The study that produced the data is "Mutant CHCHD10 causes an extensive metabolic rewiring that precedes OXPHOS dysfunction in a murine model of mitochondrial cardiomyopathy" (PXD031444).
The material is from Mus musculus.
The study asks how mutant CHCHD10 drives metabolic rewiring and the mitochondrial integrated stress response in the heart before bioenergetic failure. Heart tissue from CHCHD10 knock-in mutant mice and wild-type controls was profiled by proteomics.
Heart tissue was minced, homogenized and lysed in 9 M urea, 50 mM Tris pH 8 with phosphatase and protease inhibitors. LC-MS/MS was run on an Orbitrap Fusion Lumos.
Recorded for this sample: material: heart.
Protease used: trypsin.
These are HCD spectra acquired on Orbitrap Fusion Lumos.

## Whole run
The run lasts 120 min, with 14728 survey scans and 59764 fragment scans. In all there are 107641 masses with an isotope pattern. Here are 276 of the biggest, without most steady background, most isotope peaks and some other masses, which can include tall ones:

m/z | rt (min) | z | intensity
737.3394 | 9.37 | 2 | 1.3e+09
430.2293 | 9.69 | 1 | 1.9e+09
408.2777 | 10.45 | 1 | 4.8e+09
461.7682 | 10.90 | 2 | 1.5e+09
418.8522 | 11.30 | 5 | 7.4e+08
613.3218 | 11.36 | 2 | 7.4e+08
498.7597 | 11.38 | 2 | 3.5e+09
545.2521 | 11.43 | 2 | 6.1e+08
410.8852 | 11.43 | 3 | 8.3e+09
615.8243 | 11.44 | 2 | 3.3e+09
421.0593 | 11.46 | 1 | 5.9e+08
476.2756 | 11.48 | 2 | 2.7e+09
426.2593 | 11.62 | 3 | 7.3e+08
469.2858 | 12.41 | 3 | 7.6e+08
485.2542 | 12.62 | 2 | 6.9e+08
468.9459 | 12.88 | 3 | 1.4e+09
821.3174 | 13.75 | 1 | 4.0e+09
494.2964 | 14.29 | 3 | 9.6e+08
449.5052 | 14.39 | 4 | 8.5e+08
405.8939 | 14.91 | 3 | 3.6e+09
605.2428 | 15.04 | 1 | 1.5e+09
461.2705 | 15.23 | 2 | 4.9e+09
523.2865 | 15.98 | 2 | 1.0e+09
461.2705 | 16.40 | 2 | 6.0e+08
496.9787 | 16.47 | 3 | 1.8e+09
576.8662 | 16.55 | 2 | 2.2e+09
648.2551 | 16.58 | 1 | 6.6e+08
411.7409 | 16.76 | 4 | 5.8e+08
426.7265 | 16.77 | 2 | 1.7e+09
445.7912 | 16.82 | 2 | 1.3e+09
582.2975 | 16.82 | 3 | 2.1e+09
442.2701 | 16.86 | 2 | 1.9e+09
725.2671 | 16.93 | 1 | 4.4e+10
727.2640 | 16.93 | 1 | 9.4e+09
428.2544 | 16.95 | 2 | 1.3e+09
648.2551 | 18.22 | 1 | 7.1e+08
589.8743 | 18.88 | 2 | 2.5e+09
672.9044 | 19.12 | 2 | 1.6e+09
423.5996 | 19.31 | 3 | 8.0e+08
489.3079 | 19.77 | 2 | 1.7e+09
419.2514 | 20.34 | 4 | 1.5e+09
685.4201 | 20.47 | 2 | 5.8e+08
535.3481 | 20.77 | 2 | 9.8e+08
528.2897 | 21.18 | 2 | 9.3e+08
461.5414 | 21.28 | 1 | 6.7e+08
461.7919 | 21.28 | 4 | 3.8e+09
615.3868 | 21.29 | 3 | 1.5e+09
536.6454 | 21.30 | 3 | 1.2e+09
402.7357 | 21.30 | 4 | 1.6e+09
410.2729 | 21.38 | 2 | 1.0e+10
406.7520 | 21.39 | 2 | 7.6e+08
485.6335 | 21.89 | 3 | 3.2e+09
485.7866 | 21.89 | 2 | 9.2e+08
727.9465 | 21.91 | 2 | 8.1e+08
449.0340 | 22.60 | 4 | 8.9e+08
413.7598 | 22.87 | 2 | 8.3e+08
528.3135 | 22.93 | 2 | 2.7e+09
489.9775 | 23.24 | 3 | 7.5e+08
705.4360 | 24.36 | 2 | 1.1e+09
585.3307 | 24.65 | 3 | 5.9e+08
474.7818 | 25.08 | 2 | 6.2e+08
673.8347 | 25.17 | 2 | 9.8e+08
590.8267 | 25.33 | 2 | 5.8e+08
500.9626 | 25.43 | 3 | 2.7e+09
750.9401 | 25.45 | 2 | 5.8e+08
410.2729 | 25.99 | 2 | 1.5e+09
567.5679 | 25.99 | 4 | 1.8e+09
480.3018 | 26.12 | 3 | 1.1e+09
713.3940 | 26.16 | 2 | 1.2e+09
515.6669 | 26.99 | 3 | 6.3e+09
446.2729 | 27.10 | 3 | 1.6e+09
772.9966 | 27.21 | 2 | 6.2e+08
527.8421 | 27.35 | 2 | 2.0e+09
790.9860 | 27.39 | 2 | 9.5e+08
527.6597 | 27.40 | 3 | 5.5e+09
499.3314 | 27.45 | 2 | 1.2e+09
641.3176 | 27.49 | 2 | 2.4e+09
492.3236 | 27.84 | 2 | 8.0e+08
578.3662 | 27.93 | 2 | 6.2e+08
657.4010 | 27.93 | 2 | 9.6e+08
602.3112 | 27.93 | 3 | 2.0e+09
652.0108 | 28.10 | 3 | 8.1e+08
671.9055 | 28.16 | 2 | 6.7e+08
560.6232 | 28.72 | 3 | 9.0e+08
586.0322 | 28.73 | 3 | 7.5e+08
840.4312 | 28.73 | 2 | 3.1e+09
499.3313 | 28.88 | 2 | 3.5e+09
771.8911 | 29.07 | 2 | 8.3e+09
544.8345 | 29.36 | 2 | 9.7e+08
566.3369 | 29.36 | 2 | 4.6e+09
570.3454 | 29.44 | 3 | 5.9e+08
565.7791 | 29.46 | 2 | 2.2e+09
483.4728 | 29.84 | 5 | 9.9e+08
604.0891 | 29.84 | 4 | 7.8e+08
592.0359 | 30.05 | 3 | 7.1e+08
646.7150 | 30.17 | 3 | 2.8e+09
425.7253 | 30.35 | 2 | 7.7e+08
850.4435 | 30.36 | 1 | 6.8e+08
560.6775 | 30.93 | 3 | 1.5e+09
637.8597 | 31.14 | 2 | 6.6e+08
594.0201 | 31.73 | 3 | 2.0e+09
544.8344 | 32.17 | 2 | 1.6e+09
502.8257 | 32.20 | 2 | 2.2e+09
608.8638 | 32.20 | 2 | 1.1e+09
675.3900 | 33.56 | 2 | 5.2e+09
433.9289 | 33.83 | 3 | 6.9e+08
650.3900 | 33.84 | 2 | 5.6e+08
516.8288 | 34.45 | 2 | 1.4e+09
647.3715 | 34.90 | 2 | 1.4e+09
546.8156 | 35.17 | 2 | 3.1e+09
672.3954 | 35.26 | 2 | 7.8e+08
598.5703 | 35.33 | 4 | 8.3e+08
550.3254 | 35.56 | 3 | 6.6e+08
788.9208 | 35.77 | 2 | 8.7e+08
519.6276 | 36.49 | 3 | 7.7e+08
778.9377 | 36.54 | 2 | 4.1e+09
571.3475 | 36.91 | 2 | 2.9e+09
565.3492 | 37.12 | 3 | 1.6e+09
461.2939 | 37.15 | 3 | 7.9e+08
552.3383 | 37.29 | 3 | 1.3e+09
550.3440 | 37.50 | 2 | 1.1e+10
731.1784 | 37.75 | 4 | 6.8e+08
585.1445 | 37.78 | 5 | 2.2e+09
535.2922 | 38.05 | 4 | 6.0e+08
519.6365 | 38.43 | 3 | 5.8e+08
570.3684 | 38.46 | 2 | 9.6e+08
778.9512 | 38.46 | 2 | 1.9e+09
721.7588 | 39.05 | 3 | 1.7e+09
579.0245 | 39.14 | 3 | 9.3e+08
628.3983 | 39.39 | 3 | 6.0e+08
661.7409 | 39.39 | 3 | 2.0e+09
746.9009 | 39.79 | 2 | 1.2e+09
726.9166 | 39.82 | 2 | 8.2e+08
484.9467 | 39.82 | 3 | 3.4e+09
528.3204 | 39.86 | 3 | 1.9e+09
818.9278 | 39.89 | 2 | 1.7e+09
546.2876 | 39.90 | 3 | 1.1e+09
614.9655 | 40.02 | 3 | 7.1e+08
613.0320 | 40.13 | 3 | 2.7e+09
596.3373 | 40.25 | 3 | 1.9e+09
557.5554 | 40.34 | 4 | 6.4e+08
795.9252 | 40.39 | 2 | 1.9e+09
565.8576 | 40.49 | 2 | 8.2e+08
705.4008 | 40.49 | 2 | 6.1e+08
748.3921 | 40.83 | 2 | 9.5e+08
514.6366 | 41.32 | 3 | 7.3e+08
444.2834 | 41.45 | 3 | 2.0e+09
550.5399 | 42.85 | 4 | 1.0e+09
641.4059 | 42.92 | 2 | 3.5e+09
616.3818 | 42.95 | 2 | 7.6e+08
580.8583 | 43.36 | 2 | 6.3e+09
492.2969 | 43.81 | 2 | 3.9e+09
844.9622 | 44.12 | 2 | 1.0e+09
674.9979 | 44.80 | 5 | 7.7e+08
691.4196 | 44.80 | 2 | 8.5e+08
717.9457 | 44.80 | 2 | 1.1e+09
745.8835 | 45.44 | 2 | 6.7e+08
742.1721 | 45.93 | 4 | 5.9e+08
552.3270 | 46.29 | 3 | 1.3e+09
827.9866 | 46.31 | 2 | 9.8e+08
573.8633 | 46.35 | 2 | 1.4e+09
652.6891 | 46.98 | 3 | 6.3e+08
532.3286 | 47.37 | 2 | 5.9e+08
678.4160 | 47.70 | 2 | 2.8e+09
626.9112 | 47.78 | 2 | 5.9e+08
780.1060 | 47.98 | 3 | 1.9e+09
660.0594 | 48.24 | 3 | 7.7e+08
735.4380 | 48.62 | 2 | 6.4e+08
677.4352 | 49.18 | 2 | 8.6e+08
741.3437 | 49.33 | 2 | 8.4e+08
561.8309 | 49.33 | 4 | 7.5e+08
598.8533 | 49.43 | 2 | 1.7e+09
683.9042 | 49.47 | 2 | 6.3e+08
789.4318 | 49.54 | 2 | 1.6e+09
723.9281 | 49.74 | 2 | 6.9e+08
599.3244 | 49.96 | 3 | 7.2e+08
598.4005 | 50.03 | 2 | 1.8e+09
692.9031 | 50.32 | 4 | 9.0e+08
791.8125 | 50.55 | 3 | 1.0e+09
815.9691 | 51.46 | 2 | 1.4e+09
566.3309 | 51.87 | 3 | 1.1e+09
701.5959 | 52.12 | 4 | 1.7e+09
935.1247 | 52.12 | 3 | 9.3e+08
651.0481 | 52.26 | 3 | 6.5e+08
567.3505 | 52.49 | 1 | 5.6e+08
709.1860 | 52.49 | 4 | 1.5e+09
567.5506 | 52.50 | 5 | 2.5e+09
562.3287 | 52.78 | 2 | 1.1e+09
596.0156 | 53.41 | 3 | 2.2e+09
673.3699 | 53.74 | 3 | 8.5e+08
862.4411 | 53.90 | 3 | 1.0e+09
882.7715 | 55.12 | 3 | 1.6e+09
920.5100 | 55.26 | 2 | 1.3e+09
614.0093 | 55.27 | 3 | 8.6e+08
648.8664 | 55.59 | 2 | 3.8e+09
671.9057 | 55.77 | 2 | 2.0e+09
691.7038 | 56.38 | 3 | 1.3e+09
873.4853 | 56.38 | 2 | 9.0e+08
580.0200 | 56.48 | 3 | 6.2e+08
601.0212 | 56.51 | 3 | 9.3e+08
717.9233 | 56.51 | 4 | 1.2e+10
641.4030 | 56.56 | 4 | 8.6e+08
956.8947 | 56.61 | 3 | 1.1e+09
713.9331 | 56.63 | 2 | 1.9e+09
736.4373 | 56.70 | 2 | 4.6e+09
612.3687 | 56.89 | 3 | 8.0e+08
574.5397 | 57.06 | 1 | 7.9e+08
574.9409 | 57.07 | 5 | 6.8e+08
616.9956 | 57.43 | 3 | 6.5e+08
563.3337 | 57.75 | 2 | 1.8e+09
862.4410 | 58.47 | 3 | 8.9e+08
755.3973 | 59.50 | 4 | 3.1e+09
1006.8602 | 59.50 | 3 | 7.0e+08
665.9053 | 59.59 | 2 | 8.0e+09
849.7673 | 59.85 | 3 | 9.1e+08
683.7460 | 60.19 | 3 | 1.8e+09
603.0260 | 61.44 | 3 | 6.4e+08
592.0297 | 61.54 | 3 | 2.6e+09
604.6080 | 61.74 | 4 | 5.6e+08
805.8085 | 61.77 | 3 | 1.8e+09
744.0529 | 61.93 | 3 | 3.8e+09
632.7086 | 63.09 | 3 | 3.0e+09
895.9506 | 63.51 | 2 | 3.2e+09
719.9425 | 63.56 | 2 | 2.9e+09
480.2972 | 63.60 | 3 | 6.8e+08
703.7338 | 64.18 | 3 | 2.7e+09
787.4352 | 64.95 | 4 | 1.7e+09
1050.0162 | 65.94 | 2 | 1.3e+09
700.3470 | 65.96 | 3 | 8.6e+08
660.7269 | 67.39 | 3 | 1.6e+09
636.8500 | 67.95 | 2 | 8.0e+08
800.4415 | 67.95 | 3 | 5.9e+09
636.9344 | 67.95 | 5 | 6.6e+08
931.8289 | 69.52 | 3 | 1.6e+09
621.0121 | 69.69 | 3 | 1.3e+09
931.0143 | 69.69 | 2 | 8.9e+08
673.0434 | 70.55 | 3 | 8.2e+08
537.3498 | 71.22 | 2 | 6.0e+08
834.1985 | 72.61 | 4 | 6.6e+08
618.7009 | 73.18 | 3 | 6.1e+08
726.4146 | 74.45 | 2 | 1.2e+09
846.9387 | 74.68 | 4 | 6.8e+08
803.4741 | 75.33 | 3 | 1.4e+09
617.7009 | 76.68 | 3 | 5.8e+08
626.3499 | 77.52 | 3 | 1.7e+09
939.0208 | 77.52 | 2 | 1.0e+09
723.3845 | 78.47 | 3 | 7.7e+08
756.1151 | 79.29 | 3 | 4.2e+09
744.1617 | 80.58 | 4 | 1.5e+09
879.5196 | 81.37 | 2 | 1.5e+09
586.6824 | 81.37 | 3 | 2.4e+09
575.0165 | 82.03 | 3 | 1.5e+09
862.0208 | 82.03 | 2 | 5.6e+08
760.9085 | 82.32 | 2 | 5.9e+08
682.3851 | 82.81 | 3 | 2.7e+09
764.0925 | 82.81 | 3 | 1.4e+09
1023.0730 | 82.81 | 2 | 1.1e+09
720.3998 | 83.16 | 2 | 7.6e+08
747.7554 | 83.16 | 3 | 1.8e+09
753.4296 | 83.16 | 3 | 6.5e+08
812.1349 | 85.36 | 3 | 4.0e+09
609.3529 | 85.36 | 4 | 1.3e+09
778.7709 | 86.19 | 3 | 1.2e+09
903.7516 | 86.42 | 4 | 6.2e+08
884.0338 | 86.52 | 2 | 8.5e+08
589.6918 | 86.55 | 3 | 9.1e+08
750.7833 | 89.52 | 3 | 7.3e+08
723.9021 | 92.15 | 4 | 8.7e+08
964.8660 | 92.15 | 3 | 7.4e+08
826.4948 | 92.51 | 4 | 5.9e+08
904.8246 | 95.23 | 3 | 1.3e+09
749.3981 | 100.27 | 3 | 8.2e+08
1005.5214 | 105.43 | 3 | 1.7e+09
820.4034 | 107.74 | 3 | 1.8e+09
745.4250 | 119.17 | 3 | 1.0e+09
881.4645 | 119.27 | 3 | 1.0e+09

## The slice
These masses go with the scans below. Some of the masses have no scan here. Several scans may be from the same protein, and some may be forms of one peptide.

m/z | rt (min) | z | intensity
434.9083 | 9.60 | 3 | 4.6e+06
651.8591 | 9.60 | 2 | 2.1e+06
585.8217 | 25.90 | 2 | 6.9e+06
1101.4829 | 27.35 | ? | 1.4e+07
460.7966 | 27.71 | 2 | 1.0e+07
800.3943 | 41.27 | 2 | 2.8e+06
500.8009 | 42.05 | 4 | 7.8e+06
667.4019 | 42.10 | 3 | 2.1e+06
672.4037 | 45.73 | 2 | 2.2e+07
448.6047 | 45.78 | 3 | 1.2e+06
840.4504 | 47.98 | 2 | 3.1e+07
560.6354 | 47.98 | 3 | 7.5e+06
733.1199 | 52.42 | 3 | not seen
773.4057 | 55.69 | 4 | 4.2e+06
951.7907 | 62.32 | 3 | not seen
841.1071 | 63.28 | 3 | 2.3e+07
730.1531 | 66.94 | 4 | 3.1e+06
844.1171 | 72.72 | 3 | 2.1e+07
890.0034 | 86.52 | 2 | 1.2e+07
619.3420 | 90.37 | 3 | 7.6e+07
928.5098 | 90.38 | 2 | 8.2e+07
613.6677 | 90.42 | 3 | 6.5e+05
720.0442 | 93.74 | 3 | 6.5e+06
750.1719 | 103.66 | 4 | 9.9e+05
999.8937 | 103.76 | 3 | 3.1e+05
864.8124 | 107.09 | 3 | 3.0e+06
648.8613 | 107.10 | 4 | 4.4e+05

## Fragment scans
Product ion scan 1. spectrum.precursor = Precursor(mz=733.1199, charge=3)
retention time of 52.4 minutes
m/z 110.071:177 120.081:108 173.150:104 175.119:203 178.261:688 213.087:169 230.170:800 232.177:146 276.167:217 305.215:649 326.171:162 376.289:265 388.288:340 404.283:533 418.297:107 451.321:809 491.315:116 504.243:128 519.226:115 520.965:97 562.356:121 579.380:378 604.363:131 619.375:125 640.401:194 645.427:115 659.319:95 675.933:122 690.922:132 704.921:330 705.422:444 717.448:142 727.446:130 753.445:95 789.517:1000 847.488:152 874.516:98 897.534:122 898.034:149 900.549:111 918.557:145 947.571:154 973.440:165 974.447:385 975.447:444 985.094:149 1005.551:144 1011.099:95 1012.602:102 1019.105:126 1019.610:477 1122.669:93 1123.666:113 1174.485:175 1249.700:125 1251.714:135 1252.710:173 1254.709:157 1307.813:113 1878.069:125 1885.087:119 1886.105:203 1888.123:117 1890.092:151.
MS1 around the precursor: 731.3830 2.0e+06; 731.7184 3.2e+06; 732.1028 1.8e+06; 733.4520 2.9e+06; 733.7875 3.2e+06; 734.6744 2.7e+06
Peptide matches:
* [+304.2071]-VSQDLK[+304.2071]EPLQK[+304.2071] | 99%
Assignments:
whole tag 305.215
a_1 376.289
b_1 404.283
y_1 451.321
b_2 491.315
y_2-NH3 562.356
y_2 579.380
b_3 619.375
b_6++ 640.401
y_6++ 675.933
b_7++ 704.921
b_7++ M+1 705.422
p-NH3+++ 727.446
b_8++ 753.445
y_4 789.517
b_5 847.488
y_10++ 897.534
y_10++ M+1 898.034
y_5-H2O 900.549
y_5 918.557

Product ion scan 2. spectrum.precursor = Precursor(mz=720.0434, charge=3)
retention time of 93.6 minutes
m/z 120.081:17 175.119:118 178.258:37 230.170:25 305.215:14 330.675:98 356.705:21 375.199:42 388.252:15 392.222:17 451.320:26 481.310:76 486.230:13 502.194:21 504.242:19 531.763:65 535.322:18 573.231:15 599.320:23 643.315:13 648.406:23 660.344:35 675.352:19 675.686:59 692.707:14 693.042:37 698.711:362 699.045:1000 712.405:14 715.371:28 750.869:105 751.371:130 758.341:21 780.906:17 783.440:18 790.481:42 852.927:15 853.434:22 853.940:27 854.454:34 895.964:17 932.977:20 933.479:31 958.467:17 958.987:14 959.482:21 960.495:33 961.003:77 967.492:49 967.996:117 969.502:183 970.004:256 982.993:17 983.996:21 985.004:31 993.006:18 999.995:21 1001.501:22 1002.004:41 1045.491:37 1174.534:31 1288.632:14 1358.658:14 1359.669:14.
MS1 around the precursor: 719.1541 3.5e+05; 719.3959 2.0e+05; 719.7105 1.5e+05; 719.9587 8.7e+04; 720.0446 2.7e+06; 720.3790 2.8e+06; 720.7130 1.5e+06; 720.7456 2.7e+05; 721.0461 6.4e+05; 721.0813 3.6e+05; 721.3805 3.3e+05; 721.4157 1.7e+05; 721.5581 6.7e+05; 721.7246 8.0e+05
Peptide matches:
* [+304.2071]-M[+15.9949]FLAALESSLDREAER | 99%
Assignments:
immonium F 120.081
y_1 175.119
whole tag 305.215
y_5++ 330.675
y_3 375.199
y_4-H2O 486.230
y_4 504.242
y_9++ 531.763
b_2-CH4SO 535.322
b_2 599.320
y_5-NH3 643.315
b_3-CH4SO 648.406
y_5 660.344
p-CH4SO+++ 698.711
b_3 712.405
y_6-NH3 758.341
b_4 783.440
b_5-CH4SO 790.481
y_15++ 853.940
y_8-NH3 958.467
b_15-NH3++ 983.996
y_9-NH3 1045.491
y_10-NH3 1174.534
y_12-NH3 1358.658
y_12-NH3 M+1 1359.669

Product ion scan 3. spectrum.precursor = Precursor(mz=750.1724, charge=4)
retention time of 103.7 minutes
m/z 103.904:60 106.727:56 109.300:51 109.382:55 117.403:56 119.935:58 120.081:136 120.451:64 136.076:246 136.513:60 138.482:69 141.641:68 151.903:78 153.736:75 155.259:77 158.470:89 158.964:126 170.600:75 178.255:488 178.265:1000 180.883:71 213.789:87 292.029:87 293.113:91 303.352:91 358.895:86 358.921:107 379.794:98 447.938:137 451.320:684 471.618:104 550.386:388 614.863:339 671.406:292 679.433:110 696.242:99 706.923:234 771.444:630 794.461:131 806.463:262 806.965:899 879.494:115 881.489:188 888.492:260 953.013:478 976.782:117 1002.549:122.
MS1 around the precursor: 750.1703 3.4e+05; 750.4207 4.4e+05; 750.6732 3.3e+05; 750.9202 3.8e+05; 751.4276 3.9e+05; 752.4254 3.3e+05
Peptide matches:
* [+304.2071]-EK[+304.2071]FSQLAEAYEVLSDEVK[+304.2071] | 99%
Assignments:
immonium F 120.081
immonium Y 136.076
YE internal 293.113
y_1 451.320
y_2 550.386
b_5++ 614.863
b_6++ 671.406
y_3 679.433
b_7++ 706.923
b_8++ 771.444
y_4 794.461
b_9++ 806.965
b_10-H2O++ 879.494
y_5 881.489
b_10++ 888.492
b_11++ 953.013
b_12++ 1002.549

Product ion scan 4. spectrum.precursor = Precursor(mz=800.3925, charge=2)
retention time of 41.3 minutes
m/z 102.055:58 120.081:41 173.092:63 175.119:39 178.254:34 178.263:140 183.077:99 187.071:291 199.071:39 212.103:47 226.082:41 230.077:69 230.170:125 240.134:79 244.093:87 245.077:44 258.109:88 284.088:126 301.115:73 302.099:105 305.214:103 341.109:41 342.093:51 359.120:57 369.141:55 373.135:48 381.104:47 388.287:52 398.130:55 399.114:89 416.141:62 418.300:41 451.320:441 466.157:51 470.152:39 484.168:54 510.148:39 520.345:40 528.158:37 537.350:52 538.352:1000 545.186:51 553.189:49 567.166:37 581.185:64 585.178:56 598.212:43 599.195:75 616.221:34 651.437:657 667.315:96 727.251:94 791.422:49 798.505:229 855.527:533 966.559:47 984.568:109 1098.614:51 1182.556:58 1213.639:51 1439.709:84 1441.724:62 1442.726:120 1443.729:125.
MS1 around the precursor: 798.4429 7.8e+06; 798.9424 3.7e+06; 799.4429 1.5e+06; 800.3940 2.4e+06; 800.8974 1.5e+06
Peptide matches:
* EAGEDNEGFLSK[+304.2071] | 99%
Assignments:
a_1 102.055
immonium F 120.081
a_2 173.092
b_2-H2O 183.077
GE internal 187.071
NE-H2O internal 226.082
DN internal 230.077
NE internal 244.093
ED internal 245.077
b_3 258.109
GED-H2O internal 284.088
NEG internal 301.115
GED internal 302.099
whole tag 305.214
EDN-H2O internal 341.109
EDN internal 359.120
b_4-H2O 369.141
AGED internal 373.135
GEDN internal 416.141
y_1 451.320
b_5-H2O 484.168
y_2-H2O 520.345
y_2 538.352
b_6-H2O 598.212
b_6-NH3 599.195
b_6 616.221
y_3 651.437
b_7-H2O 727.251
y_4 798.505
y_5 855.527
y_6-H2O 966.559
y_6 984.568
y_7 1098.614
y_8 1213.639

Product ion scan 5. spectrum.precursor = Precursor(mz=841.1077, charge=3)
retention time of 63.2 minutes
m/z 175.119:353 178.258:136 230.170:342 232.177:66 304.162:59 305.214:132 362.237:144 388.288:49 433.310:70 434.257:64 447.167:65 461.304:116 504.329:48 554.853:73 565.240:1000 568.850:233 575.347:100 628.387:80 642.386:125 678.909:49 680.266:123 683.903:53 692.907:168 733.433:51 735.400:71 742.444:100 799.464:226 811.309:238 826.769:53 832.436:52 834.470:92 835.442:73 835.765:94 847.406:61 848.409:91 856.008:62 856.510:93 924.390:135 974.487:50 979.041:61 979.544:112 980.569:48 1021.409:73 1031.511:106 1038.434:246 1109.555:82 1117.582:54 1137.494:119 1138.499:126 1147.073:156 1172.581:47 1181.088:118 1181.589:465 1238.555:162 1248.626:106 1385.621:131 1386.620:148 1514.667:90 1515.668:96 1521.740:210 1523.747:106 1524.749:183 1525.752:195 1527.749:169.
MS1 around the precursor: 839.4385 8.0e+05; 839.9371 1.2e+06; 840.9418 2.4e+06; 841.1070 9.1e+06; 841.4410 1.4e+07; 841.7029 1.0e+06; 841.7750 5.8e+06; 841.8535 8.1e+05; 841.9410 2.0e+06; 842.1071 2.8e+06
Peptide matches:
* [+304.2071]-GVNK[+304.2071]EFTVNIMDTC[+57.0215]ER | 99%
Assignments:
y_1 175.119
y_2 304.162
whole tag 305.214
b_1 362.237
a_2 433.310
y_3-NH3 447.167
b_2 461.304
b_4++ 504.329
y_4 565.240
b_5++ 568.850
b_3 575.347
b_6++ 642.386
y_5 680.266
b_7-H2O++ 683.903
b_7++ 692.907
b_8-H2O++ 733.433
b_8++ 742.444
b_9++ 799.464
y_6 811.309
b_10++ 856.008
b_10++ M+1 856.510
y_7 924.390
b_12++ 979.041
b_12++ M+1 979.544
y_8-NH3 1021.409
y_8 1038.434
y_9 1137.494
y_9 M+1 1138.499
y_10 1238.555
y_11 1385.621
y_11 M+1 1386.620
y_12 1514.667
y_12 M+1 1515.668

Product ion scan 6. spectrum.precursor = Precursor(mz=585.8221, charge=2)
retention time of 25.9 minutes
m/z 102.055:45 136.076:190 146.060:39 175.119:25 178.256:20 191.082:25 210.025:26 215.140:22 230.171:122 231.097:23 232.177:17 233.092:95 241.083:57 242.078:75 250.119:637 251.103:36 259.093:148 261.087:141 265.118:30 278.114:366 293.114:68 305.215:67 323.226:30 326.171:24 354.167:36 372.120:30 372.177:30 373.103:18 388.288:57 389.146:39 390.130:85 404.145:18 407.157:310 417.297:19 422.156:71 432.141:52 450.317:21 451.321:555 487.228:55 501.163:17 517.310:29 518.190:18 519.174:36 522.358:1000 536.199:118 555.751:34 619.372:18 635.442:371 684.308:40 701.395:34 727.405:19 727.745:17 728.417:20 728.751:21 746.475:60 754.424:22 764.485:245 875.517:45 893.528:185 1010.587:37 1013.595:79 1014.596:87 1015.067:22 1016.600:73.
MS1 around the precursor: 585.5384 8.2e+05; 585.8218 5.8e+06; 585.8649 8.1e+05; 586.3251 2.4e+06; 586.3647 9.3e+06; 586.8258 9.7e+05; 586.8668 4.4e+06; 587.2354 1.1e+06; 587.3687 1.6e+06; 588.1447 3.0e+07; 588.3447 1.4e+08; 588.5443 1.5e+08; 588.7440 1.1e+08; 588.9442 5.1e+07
Peptide matches:
* NYEEIAK[+304.2071] | 99%
Assignments:
immonium E 102.055
immonium Y 136.076
EE-CO internal 231.097
EE-H2O internal 241.083
a_2 250.119
EE internal 259.093
b_2-NH3 261.087
YE-CO internal 265.118
b_2 278.114
YE internal 293.114
whole tag 305.215
EEI-H2O internal 354.167
EEI internal 372.177
b_3-H2O 389.146
b_3-NH3 390.130
YEE-H2O internal 404.145
b_3 407.157
YEE internal 422.156
y_1 451.321
b_4-H2O 518.190
b_4-NH3 519.174
y_2 522.358
b_4 536.199
y_3 635.442
y_4-H2O 746.475
y_4 764.485
y_5-H2O 875.517
y_5 893.528

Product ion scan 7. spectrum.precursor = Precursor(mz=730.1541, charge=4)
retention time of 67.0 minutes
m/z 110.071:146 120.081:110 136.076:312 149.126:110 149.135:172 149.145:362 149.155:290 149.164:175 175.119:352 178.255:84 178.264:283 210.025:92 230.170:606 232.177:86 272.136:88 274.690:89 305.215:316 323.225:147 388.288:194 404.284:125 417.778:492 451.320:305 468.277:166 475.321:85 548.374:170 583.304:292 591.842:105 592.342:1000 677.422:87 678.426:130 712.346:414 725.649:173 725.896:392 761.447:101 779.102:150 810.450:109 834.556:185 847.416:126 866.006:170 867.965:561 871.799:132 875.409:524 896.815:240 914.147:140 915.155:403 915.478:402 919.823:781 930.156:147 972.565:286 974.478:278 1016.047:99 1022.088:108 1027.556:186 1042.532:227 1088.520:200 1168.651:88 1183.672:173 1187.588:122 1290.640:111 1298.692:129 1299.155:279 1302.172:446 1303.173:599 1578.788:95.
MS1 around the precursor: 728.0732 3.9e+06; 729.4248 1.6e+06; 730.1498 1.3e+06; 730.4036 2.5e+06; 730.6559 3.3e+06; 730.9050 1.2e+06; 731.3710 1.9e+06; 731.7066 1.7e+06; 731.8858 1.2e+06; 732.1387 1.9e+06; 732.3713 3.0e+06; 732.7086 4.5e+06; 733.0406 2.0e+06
Peptide matches:
* [+304.2071]-YDEYVNVK[+304.2071]DFSDK[+304.2071]INR | 99%
Assignments:
immonium F 120.081
immonium Y 136.076
y_1 175.119
y_2-NH3 272.136
whole tag 305.215
y_4++ 417.778
b_1 468.277
b_2 583.304
y_7++ 592.342
b_3 712.346
p-H2O++++ 725.649
p-NH3++++ 725.896
NVK[+304.2071]D internal 761.447
y_14+++ 779.102
b_8++ 810.450
a_4 847.416
y_9++ 866.006
b_9++ 867.965
b_4 875.409
b_15+++ 915.155
y_11++ 972.565
b_5 974.478
y_12++ 1022.088
b_12++ 1042.532
b_6 1088.520
y_7 1183.672
b_7 1187.588
y_8 1298.692

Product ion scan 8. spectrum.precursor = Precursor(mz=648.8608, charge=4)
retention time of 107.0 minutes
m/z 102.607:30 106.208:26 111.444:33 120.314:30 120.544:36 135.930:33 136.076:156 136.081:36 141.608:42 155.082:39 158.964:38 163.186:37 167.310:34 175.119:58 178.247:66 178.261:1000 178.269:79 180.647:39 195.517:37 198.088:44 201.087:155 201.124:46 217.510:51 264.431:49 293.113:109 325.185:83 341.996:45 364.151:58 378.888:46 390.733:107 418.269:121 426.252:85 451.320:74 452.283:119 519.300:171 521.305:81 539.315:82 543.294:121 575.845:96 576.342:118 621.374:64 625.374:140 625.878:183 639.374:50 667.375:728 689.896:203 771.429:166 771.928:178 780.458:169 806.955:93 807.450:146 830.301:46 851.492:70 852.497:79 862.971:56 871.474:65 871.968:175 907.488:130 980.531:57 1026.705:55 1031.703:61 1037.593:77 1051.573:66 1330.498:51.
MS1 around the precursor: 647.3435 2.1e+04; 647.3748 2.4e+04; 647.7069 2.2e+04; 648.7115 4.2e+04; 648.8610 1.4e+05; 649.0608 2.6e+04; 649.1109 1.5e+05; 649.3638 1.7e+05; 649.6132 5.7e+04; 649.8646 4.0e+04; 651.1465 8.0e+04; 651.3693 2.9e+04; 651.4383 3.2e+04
Peptide matches:
* [+304.2071]-FSQLAEAYEVLSDEVK[+304.2071]R | 99%
Assignments:
immonium Y 136.076
y_1 175.119
AE internal 201.087
LS internal 201.124
YE internal 293.113
EAY internal 364.151
y_4++ 418.269
b_1 452.283
y_6++ 519.300
b_2-H2O 521.305
b_2 539.315
y_7++ 575.845
y_7++ M+1 576.342
y_8++ 625.374
y_8++ M+1 625.878
a_3 639.374
b_3 667.375
y_9++ 689.896
y_10++ 771.429
y_10++ M+1 771.928
b_4 780.458
y_11++ 806.955
y_11++ M+1 807.450
b_5 851.492
y_12++ 871.474
b_6 980.531
y_6 1037.593
b_7 1051.573

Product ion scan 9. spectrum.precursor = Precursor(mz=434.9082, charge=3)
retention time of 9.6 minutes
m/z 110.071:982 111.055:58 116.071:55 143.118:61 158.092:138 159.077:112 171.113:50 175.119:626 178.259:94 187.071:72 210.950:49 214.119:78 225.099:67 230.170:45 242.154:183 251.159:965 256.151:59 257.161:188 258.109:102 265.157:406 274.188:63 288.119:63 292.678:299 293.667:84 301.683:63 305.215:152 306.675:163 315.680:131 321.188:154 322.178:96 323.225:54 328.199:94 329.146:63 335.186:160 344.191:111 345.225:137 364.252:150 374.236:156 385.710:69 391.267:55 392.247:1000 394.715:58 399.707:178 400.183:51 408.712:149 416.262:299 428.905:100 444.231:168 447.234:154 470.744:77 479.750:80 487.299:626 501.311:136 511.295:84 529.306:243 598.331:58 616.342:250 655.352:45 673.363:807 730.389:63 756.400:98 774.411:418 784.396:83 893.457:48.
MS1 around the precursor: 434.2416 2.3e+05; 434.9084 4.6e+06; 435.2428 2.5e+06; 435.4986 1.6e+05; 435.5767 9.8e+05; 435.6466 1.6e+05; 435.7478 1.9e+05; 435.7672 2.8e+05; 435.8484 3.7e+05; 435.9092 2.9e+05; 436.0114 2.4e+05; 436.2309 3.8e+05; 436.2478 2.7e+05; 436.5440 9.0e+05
Peptide matches:
* [+304.2071]-SHTGEAAAVR | 99%
Assignments:
immonium H 110.071
AV-CO internal 143.118
y_1-NH3 158.092
TG internal 159.077
AV internal 171.113
y_1 175.119
GE internal 187.071
AAA internal 214.119
b_2-H2O++ 256.151
y_2-NH3 257.161
GEA internal 258.109
b_2++ 265.157
y_2 274.188
TGE internal 288.119
whole tag 305.215
b_3-H2O++ 306.675
b_3++ 315.680
y_3-NH3 328.199
GEAA internal 329.146
b_4-H2O++ 335.186
b_4++ 344.191
y_3 345.225
a_1 364.252
b_1 392.247
b_5-H2O++ 399.707
b_5++ 408.712
y_4 416.262
p-H2O+++ 428.905
b_6++ 444.231
y_9-H2O++ 447.234
b_7-H2O++ 470.744
b_7++ 479.750
y_5 487.299
a_2 501.311
b_2-H2O 511.295
b_2 529.306
y_6-H2O 598.331
y_6 616.342
y_7-H2O 655.352
y_7 673.363
y_8-H2O 756.400
y_8 774.411
y_9-H2O 893.457

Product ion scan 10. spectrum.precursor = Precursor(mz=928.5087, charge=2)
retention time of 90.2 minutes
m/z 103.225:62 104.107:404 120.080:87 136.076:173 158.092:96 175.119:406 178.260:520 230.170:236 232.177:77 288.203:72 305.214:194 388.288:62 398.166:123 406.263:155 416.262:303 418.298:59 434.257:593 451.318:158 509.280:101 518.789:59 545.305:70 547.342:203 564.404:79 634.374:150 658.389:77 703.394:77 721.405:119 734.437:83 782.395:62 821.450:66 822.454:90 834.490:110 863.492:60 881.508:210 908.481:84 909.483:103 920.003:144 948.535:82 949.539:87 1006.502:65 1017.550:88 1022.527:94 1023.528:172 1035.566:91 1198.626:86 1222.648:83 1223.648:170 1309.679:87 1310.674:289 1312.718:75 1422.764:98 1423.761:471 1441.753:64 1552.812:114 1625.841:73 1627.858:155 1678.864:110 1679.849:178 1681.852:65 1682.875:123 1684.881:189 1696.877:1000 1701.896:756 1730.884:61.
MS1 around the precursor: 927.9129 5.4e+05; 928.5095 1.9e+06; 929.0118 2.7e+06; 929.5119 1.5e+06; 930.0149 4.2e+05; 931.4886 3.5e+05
Peptide matches:
* [+304.2071]-ELSSLNSYLEQLR | 99%
Assignments:
immonium Y 136.076
y_1-NH3 158.092
y_1 175.119
y_2 288.203
whole tag 305.214
a_1 406.263
y_3 416.262
b_1 434.257
y_4 545.305
b_2 547.342
b_3 634.374
y_5 658.389
b_4-H2O 703.394
b_4 721.405
y_6 821.450
b_5 834.490
y_7 908.481
p-NH3++ 920.003
b_6 948.535
b_6 M+1 949.539
b_7-H2O 1017.550
y_8 1022.527
b_7 1035.566
b_8 1198.626
y_10 1222.648
y_11 1309.679
y_12 1422.764

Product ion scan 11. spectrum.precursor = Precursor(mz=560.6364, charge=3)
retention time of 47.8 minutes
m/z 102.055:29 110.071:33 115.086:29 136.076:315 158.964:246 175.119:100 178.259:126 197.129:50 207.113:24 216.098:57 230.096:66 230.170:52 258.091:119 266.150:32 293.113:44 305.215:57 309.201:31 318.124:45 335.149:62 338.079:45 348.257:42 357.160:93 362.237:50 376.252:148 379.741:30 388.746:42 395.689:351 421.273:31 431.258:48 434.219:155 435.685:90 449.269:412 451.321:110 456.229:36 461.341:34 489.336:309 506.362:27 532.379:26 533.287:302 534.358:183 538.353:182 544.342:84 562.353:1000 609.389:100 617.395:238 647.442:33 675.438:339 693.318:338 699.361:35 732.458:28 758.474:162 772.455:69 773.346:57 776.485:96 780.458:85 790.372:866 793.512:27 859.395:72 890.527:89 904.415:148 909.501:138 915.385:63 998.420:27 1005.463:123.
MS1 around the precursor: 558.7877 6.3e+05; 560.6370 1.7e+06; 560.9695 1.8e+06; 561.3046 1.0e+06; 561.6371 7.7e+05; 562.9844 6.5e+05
Peptide matches:
* [+304.2071]-GSIITNPC[+57.0215]VVC[+57.0215]R | 99%
Assignments:
y_1 175.119
TN internal 216.098
PC[+57.0215]-CO internal 230.096
PC[+57.0215] internal 258.091
whole tag 305.215
y_2-NH3 318.124
y_2 335.149
PC[+57.0215]V internal 357.160
b_1 362.237
y_6++ 395.689
a_2 421.273
b_2-H2O 431.258
y_3 434.219
b_2 449.269
PC[+57.0215]VV internal 456.229
y_4 533.287
a_3 534.358
b_3-H2O 544.342
b_3 562.353
a_4 647.442
b_4 675.438
y_5 693.318
b_5-H2O 758.474
y_6-NH3 773.346
b_5 776.485
y_6 790.372
b_6 890.527
y_7 904.415
y_8 1005.463

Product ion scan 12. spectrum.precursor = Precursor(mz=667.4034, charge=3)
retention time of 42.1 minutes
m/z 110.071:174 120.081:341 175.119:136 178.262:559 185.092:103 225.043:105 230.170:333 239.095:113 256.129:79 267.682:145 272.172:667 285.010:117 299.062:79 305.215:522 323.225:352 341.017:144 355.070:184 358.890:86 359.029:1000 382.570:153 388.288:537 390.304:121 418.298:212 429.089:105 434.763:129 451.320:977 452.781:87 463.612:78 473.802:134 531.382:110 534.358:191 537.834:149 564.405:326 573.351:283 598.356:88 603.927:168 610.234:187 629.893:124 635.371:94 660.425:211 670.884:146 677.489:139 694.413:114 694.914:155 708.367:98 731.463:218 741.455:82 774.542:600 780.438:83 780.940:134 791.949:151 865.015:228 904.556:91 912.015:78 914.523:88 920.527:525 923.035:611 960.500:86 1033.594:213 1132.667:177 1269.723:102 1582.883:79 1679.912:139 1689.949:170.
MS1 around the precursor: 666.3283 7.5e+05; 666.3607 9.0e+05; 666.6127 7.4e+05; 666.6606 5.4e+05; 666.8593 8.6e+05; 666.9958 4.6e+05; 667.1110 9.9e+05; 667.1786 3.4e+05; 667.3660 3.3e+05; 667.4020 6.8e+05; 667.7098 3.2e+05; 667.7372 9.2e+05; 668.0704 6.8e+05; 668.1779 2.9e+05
Peptide matches:
* [+304.2071]-ILEAHVEAK[+304.2071]EPR | 90%
Assignments:
immonium H 110.071
y_1 175.119
y_2 272.172
whole tag 305.215
a_1 390.304
b_1 418.298
b_5++ 434.763
y_5++ 452.781
b_2 531.382
y_8++ 635.371
b_3 660.425
y_9++ 670.884
b_4 731.463
y_11++ 791.949
b_10++ 865.015
y_5 904.556
y_6 1033.594
y_7 1132.667
y_8 1269.723
y_11 1582.883

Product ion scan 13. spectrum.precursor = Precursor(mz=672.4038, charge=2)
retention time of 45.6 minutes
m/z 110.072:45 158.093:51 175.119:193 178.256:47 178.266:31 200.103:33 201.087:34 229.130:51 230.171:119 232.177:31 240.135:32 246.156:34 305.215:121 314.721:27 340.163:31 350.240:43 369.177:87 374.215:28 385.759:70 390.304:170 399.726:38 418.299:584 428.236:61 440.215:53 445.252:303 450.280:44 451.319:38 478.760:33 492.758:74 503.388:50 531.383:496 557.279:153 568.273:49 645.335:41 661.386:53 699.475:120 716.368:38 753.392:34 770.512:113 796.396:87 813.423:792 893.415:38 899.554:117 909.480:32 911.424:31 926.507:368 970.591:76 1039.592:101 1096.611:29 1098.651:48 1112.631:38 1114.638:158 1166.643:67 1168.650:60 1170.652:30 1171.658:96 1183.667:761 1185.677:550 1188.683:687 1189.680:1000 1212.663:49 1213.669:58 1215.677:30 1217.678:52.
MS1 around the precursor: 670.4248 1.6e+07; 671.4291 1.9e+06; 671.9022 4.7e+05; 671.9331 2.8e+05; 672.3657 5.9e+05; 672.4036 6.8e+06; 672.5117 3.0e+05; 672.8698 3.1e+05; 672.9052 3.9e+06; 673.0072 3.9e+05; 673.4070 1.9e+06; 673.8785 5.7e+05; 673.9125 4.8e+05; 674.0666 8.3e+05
Peptide matches:
* [+304.2071]-LLPAAEAQAR | 99%
Assignments:
y_1-NH3 158.093
y_1 175.119
AQ internal 200.103
AE internal 201.087
y_2-NH3 229.130
PAA internal 240.135
y_2 246.156
whole tag 305.215
PAAE internal 369.177
y_3 374.215
a_1 390.304
b_1 418.299
PAAEA internal 440.215
y_4 445.252
a_2 503.388
b_2 531.383
PAAEAQ internal 568.273
y_6 645.335
b_4 699.475
y_7 716.368
b_5 770.512
y_8-NH3 796.396
y_8 813.423
b_6 899.554
y_9-NH3 909.480
y_9 926.507
b_7 970.591
b_8 1098.651

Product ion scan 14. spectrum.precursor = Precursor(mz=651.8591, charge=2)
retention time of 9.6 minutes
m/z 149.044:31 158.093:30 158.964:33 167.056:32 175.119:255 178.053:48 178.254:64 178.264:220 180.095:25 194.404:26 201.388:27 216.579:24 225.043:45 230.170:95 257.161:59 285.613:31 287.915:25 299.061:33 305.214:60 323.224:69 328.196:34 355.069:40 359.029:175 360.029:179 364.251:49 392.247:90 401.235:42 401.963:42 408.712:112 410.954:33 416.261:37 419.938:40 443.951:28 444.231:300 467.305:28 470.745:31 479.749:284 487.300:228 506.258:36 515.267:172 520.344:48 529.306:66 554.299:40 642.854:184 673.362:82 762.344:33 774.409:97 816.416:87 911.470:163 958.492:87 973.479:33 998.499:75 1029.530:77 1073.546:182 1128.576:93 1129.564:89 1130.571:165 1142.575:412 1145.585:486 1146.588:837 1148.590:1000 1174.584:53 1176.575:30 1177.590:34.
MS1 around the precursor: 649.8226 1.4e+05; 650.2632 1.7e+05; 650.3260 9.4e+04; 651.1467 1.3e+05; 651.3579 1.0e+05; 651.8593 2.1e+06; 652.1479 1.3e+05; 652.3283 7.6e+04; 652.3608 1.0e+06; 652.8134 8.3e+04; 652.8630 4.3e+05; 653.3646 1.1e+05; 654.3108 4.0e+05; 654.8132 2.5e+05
Same neutral mass as scan 9, in a different charge state and at about the same time. The peaks in common include scan 9's b_5++, b_6++, b_7++, y_1, y_4, y_5, y_7 and y_8.
Peptide matches:
* [+304.2071]-SHTGEAAAVR | 99%
Assignments:
y_1-NH3 158.093
y_1 175.119
y_2-NH3 257.161
whole tag 305.214
y_3-NH3 328.196
a_1 364.251
b_1 392.247
b_5++ 408.712
y_4 416.261
b_6++ 444.231
b_7-H2O++ 470.745
b_7++ 479.749
y_5 487.300
b_8-H2O++ 506.258
b_8++ 515.267
b_2 529.306
p-H2O++ 642.854
y_7 673.362
y_8 774.409
b_5 816.416
y_9 911.470
b_7 958.492
b_8 1029.530

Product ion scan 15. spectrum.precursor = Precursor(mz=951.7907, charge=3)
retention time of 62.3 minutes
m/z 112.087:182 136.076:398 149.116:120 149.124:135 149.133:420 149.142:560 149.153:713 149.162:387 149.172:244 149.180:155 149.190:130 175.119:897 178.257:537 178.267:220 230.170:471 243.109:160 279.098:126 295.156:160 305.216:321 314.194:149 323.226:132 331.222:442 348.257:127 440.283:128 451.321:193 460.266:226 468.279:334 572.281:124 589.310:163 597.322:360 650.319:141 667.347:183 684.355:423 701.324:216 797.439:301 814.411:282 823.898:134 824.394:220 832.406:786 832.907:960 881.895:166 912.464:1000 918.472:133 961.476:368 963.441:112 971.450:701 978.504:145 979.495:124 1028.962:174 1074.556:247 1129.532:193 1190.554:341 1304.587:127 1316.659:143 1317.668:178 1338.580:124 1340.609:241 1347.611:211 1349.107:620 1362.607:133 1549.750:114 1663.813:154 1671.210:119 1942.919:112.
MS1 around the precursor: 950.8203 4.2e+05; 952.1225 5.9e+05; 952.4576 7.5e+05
Peptide matches:
* [+304.2071]-YESLDYDNSENQLFLEEERR | 99%
Assignments:
immonium R-NH3 112.087
immonium Y 136.076
y_1 175.119
NQ internal 243.109
DY internal 279.098
y_4++ 295.156
whole tag 305.216
y_2-NH3 314.194
y_2 331.222
a_1 440.283
y_3 460.266
b_1 468.279
y_4-NH3 572.281
y_4 589.310
b_2 597.322
y_10++ 667.347
b_3 684.355
y_5-NH3 701.324
b_4 797.439
y_6-NH3 814.411
y_13-NH3++ 823.898
y_13-NH3++ M+1 824.394
y_13++ 832.406
y_13++ M+1 832.907
b_5 912.464
y_7-NH3 961.476
y_15++ 971.450
y_7 978.504
y_16++ 1028.962
y_8-NH3 1074.556
b_7 1190.554
b_8 1304.587
y_10-NH3 1316.659
y_10-NH3 M+1 1317.668
y_12 1549.750
y_13 1663.813

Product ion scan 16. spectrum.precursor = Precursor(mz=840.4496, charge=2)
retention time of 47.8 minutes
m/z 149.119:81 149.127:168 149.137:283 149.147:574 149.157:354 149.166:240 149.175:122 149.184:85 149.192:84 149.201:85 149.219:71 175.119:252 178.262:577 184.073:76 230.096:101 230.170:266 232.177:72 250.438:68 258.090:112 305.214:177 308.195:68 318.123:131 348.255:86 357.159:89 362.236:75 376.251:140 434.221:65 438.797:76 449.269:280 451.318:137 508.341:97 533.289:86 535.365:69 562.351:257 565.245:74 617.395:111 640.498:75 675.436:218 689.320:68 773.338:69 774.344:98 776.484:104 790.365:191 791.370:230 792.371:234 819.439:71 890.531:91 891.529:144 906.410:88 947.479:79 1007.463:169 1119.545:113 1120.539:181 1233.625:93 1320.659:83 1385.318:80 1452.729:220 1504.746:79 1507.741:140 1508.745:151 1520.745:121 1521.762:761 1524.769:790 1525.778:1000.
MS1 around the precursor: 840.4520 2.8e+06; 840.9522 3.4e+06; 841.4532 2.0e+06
The same neutral mass as scan 11, in a different charge state and at about the same time. Shared peaks include scan 11's b_3, b_4, b_5, b_6, y_1, y_3, y_4 and y_6.
Peptide matches:
* [+304.2071]-GSIITNPC[+57.0215]VVC[+57.0215]R | 99%
Assignments:
y_1 175.119
whole tag 305.214
y_2-NH3 318.123
b_1 362.236
y_3 434.221
b_2 449.269
y_4 533.289
b_3 562.351
b_4 675.436
y_6-NH3 773.338
b_5 776.484
y_6 790.365
b_6 890.531

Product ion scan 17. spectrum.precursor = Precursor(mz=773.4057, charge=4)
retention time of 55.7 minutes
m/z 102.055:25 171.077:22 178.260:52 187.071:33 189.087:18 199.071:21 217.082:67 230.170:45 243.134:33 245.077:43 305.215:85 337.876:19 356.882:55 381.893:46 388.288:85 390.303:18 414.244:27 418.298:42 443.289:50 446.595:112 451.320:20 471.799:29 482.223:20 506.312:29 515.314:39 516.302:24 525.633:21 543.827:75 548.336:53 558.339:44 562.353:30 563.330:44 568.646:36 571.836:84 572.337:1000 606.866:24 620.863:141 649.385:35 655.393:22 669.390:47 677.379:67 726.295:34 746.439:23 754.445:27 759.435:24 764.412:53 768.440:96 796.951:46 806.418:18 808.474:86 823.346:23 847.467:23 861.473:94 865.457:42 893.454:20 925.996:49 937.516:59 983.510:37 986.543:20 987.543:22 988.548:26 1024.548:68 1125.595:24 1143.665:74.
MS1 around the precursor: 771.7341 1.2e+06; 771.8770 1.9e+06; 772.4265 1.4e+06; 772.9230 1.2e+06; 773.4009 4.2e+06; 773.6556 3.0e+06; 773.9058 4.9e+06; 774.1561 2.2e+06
Peptide matches: no reliable match

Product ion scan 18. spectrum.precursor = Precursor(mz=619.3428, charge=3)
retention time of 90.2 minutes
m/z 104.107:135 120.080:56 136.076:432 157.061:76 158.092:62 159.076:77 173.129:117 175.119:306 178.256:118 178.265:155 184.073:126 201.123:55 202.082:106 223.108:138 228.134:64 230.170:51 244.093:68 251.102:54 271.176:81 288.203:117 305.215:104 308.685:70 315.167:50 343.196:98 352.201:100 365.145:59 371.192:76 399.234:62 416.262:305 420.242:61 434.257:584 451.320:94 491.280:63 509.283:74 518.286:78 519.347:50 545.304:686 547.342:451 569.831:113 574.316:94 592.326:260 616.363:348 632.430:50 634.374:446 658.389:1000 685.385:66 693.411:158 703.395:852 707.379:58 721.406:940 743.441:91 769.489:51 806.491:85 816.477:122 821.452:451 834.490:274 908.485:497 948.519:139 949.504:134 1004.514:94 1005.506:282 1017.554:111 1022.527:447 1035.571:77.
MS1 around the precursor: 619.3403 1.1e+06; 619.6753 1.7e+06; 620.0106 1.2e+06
Same neutral mass as scan 10, in a different charge state and at about the same time. Recurring here: that scan's y_1, y_2, y_3, y_4, y_5, y_6, y_7 and y_8.
Peptide matches:
* [+304.2071]-ELSSLNSYLEQLR | 99%
Assignments:
immonium Y 136.076
y_1-NH3 158.092
LS-CO internal 173.129
y_1 175.119
NS-H2O internal 184.073
LS internal 201.123
NS internal 202.082
SY-CO internal 223.108
LN internal 228.134
SY internal 251.102
y_2-NH3 271.176
y_2 288.203
whole tag 305.215
SLN internal 315.167
NSY internal 365.145
LEQ internal 371.192
y_3-NH3 399.234
y_3 416.262
b_1 434.257
a_2 519.347
y_4 545.304
b_2 547.342
b_3-H2O 616.363
b_3 634.374
y_5 658.389
a_4 693.411
b_4-H2O 703.395
b_4 721.406
a_5 806.491
b_5-H2O 816.477
y_6 821.452
b_5 834.490
y_7 908.485
y_8-H2O 1004.514
y_8-NH3 1005.506
b_7-H2O 1017.554
y_8 1022.527
b_7 1035.571

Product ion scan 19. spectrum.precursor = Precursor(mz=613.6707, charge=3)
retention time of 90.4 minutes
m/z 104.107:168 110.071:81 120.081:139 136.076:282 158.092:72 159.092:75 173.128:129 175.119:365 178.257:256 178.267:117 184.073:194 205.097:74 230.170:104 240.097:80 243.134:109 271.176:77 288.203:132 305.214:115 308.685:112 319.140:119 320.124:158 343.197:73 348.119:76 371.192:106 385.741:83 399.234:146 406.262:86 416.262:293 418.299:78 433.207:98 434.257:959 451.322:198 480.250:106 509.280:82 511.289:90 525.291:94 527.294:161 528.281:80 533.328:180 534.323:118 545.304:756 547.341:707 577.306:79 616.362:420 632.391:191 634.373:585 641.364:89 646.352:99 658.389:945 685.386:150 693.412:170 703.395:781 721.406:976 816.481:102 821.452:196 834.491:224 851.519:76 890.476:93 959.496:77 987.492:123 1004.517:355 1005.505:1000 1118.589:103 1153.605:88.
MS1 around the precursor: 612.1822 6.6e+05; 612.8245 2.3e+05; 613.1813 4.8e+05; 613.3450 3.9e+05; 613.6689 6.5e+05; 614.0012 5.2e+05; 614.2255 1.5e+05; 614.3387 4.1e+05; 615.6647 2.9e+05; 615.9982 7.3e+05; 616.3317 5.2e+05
Peptide matches:
* [+304.2071]-ELSSLN[-17.0265]SYLEQLR | 40%
Assignments:
immonium Y 136.076
y_1-NH3 158.092
y_1 175.119
LE internal 243.134
y_2-NH3 271.176
y_2 288.203
whole tag 305.214
N[-17.0265]SY internal 348.119
LEQ internal 371.192
y_3-NH3 399.234
a_1 406.262
y_3 416.262
b_1 434.257
y_4-H2O 527.294
y_4-NH3 528.281
y_4 545.304
b_2 547.341
b_3-H2O 616.362
b_3 634.373
y_5-NH3 641.364
y_5 658.389
a_4 693.412
b_4-H2O 703.395
b_4 721.406
b_5-H2O 816.481
y_6 821.452
b_5 834.491
y_7-H2O 890.476
y_8-H2O 987.492
y_8 1005.505
y_9 1118.589

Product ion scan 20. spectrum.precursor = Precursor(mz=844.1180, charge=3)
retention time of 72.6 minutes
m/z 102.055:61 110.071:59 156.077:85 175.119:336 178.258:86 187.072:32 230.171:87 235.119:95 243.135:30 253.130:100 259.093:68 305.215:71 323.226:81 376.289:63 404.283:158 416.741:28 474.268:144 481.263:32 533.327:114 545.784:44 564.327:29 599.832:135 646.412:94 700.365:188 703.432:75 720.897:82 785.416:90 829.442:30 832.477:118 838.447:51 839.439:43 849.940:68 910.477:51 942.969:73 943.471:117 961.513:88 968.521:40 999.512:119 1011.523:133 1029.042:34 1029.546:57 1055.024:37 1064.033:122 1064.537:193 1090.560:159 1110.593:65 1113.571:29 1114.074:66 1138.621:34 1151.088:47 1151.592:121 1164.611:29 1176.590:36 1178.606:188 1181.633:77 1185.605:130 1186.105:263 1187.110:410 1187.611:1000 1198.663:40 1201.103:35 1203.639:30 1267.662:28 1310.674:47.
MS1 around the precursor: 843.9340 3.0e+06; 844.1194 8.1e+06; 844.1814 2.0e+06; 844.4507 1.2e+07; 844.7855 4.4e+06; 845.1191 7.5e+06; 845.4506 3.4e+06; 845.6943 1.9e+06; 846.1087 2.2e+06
Peptide matches:
* [+304.2071]-VELGEEELEAVTARPEAVER | 99%
Assignments:
immonium E 102.055
y_1 175.119
GE internal 187.072
EL internal 243.135
EE internal 259.093
whole tag 305.215
a_1 376.289
b_1 404.283
y_4 474.268
b_2 533.327
y_11++ 599.832
b_3 646.412
y_6 700.365
b_4 703.432
y_13++ 720.897
y_14++ 785.416
b_5 832.477
p-NH3+++ 838.447
y_7-NH3 839.439
y_15++ 849.940
y_8-NH3 910.477
y_17++ 942.969
y_17++ M+1 943.471
b_6 961.513
y_18++ 999.512
y_9-NH3 1011.523
b_16++ 1029.042
b_16++ M+1 1029.546
y_19-H2O++ 1055.024
y_19++ 1064.033
y_19++ M+1 1064.537
b_7 1090.560
y_10-NH3 1110.593
b_19++ 1178.606
y_11-NH3 1181.633
y_11 1198.663
b_8 1203.639
y_12-NH3 1310.674

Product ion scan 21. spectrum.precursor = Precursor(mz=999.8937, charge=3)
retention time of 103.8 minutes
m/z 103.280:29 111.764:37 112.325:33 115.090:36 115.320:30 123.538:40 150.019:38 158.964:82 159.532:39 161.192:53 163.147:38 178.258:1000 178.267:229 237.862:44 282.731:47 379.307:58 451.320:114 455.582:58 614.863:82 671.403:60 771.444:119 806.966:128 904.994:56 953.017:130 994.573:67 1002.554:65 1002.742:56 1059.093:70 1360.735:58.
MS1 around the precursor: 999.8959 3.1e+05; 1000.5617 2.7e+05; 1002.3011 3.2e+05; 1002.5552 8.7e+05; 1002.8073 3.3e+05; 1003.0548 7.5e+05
The same neutral mass as scan 3, in a different charge state and at about the same time. Recurring here: that scan's b_5++, b_6++, b_8++, b_9++, b_11++, b_12++ and y_1.
Peptide matches:
* [+304.2071]-EK[+304.2071]FSQLAEAYEVLSDEVK[+304.2071] | 90%
Assignments:
y_1 451.320
b_5++ 614.863
b_6++ 671.403
b_8++ 771.444
b_9++ 806.966
b_11++ 953.017
y_6 994.573
b_12++ 1002.554
b_13++ 1059.093

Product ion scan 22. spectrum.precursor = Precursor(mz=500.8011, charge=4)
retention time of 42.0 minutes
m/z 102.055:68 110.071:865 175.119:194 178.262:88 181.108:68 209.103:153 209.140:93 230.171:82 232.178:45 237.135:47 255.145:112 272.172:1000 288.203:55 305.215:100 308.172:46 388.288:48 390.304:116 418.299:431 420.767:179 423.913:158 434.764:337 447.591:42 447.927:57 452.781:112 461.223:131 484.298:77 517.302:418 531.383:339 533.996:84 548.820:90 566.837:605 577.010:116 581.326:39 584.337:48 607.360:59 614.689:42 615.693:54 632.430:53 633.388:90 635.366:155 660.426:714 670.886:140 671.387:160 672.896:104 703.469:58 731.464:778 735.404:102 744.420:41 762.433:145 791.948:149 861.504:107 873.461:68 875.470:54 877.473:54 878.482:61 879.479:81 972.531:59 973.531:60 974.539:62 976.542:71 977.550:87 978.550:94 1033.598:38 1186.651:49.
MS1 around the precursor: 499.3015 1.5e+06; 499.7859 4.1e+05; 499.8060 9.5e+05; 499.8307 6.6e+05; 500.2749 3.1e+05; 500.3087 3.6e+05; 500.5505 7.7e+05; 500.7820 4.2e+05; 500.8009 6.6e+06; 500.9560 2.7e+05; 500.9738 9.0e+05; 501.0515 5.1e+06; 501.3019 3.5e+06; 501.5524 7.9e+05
The same neutral mass as scan 12, at another charge and at about the same time. Shared peaks include that scan's b_5++, y_1, y_2, y_5++, y_6, y_8++, y_9++ and y_11++.
Peptide matches:
* [+304.2071]-ILEAHVEAK[+304.2071]EPR | 99%
Assignments:
immonium E 102.055
immonium H 110.071
y_1 175.119
AH-CO internal 181.108
AH internal 209.103
HV-CO internal 209.140
HV internal 237.135
y_2-NH3 255.145
y_2 272.172
whole tag 305.215
AHV internal 308.172
a_1 390.304
b_1 418.299
y_8+++ 423.913
b_5++ 434.764
y_9+++ 447.591
y_9+++ M+1 447.927
y_5++ 452.781
b_6++ 484.298
y_6++ 517.302
b_2 531.383
b_9+++ 533.996
b_7++ 548.820
y_7++ 566.837
b_10+++ 577.010
b_8++ 584.337
a_3 632.430
EAK[+304.2071] internal 633.388
y_8++ 635.366
b_3 660.426
y_9++ 670.886
y_9++ M+1 671.387
a_4 703.469
b_4 731.464
y_10++ 735.404
EAK[+304.2071]E internal 762.433
y_11++ 791.948
y_6 1033.598

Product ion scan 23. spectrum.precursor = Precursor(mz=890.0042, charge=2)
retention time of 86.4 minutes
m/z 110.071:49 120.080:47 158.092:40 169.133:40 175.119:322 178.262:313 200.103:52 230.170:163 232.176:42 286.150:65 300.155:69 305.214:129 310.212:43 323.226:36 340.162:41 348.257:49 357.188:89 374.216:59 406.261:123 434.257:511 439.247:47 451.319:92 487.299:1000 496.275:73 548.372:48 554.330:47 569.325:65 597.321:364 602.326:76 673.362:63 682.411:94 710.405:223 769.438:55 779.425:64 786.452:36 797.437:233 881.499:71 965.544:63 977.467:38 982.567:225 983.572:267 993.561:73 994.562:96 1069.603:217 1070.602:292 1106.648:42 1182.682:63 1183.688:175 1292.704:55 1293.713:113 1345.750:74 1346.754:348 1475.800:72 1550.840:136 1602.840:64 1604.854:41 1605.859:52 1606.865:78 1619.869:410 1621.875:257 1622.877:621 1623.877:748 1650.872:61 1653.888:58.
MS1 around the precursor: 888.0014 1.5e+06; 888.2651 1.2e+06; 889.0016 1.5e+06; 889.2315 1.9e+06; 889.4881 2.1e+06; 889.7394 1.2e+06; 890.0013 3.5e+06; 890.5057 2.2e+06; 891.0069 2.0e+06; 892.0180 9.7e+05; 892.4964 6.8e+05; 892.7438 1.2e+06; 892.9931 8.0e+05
Peptide matches:
* [+304.2071]-EYLSPVLADLAQR | 99%
Assignments:
y_1-NH3 158.092
y_1 175.119
AQ internal 200.103
y_2-NH3 286.150
LAD internal 300.155
whole tag 305.214
PVL internal 310.212
y_3-NH3 357.188
y_3 374.216
a_1 406.261
b_1 434.257
y_4 487.299
PVLAD internal 496.275
a_2 569.325
b_2 597.321
y_5 602.326
y_6 673.362
a_3 682.411
b_3 710.405
a_4 769.438
b_4-H2O 779.425
y_7 786.452
b_4 797.437
p-NH3++ 881.499
y_9-NH3 965.544
y_9 982.567
y_9 M+1 983.572
b_6 993.561
y_10 1069.603
b_7 1106.648
y_11 1182.682
b_9 1292.704
y_12 1345.750

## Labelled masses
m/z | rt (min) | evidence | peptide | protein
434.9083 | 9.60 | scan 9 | [+304.2071]-SHTGEAAAVR | Bcl2l13
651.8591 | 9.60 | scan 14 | [+304.2071]-SHTGEAAAVR | Bcl2l13
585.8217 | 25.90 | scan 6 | NYEEIAK[+304.2071] | Tmed10
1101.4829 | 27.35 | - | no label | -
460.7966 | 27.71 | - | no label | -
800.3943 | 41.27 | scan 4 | EAGEDNEGFLSK[+304.2071] | Dnaja3
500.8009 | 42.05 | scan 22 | [+304.2071]-ILEAHVEAK[+304.2071]EPR | Trim72
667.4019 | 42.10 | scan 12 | [+304.2071]-ILEAHVEAK[+304.2071]EPR | Trim72
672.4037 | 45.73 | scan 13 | [+304.2071]-LLPAAEAQAR | Trim72
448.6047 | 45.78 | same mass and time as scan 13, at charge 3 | [+304.2071]-LLPAAEAQAR | Trim72
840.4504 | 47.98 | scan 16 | [+304.2071]-GSIITNPC[+57.0215]VVC[+57.0215]R | Dnaja3
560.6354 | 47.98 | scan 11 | [+304.2071]-GSIITNPC[+57.0215]VVC[+57.0215]R | Dnaja3
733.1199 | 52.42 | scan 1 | [+304.2071]-VSQDLK[+304.2071]EPLQK[+304.2071] | Bcl2l13
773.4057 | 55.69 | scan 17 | no label | -
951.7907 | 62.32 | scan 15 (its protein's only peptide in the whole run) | [+304.2071]-YESLDYDNSENQLFLEEERR | Clcn7 (rests on one peptide)
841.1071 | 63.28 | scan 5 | [+304.2071]-GVNK[+304.2071]EFTVNIMDTC[+57.0215]ER | Dnaja3
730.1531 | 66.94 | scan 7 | [+304.2071]-YDEYVNVK[+304.2071]DFSDK[+304.2071]INR | Pdcd6ip
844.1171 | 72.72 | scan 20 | [+304.2071]-VELGEEELEAVTARPEAVER | Bcl2l13
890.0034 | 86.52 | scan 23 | [+304.2071]-EYLSPVLADLAQR | Gfm2
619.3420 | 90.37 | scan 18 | [+304.2071]-ELSSLNSYLEQLR | Trim72
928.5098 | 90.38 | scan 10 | [+304.2071]-ELSSLNSYLEQLR | Trim72
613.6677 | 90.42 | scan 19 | [+304.2071]-ELSSLN[-17.0265]SYLEQLR (only a guess) | Trim72, if the peptide is right
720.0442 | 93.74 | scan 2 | [+304.2071]-M[+15.9949]FLAALESSLDREAER | Trim72
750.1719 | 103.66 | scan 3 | [+304.2071]-EK[+304.2071]FSQLAEAYEVLSDEVK[+304.2071] | Dnaja3
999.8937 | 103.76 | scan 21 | [+304.2071]-EK[+304.2071]FSQLAEAYEVLSDEVK[+304.2071] | Dnaja3
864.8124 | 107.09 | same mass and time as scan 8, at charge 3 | [+304.2071]-FSQLAEAYEVLSDEVK[+304.2071]R | Dnaja3
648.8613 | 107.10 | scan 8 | [+304.2071]-FSQLAEAYEVLSDEVK[+304.2071]R | Dnaja3

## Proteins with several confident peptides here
- Scans 1, 9, 14 and 20: 3 peptides of Bcl-2-like protein 13 (Bcl2l13, P59017). These scans cover residues 108-118, 350-369 and 387-396 of its 434 residues.
- Scans 2, 10, 12, 13, 18 and 22: 4 peptides of Tripartite motif-containing protein 72 (Trim72, Q1XH17). These scans cover residues 119-128, 181-196, 208-220 and 390-401 of its 477 residues. Scan 19 may belong here too.
- Scans 3, 4, 5, 8, 11, 16 and 21: 5 peptides of DnaJ homolog subfamily A member 3, mitochondrial (Dnaja3, Q99M87). These scans cover residues 133-151, 223-238, 282-293 and 462-473 of its 480 residues.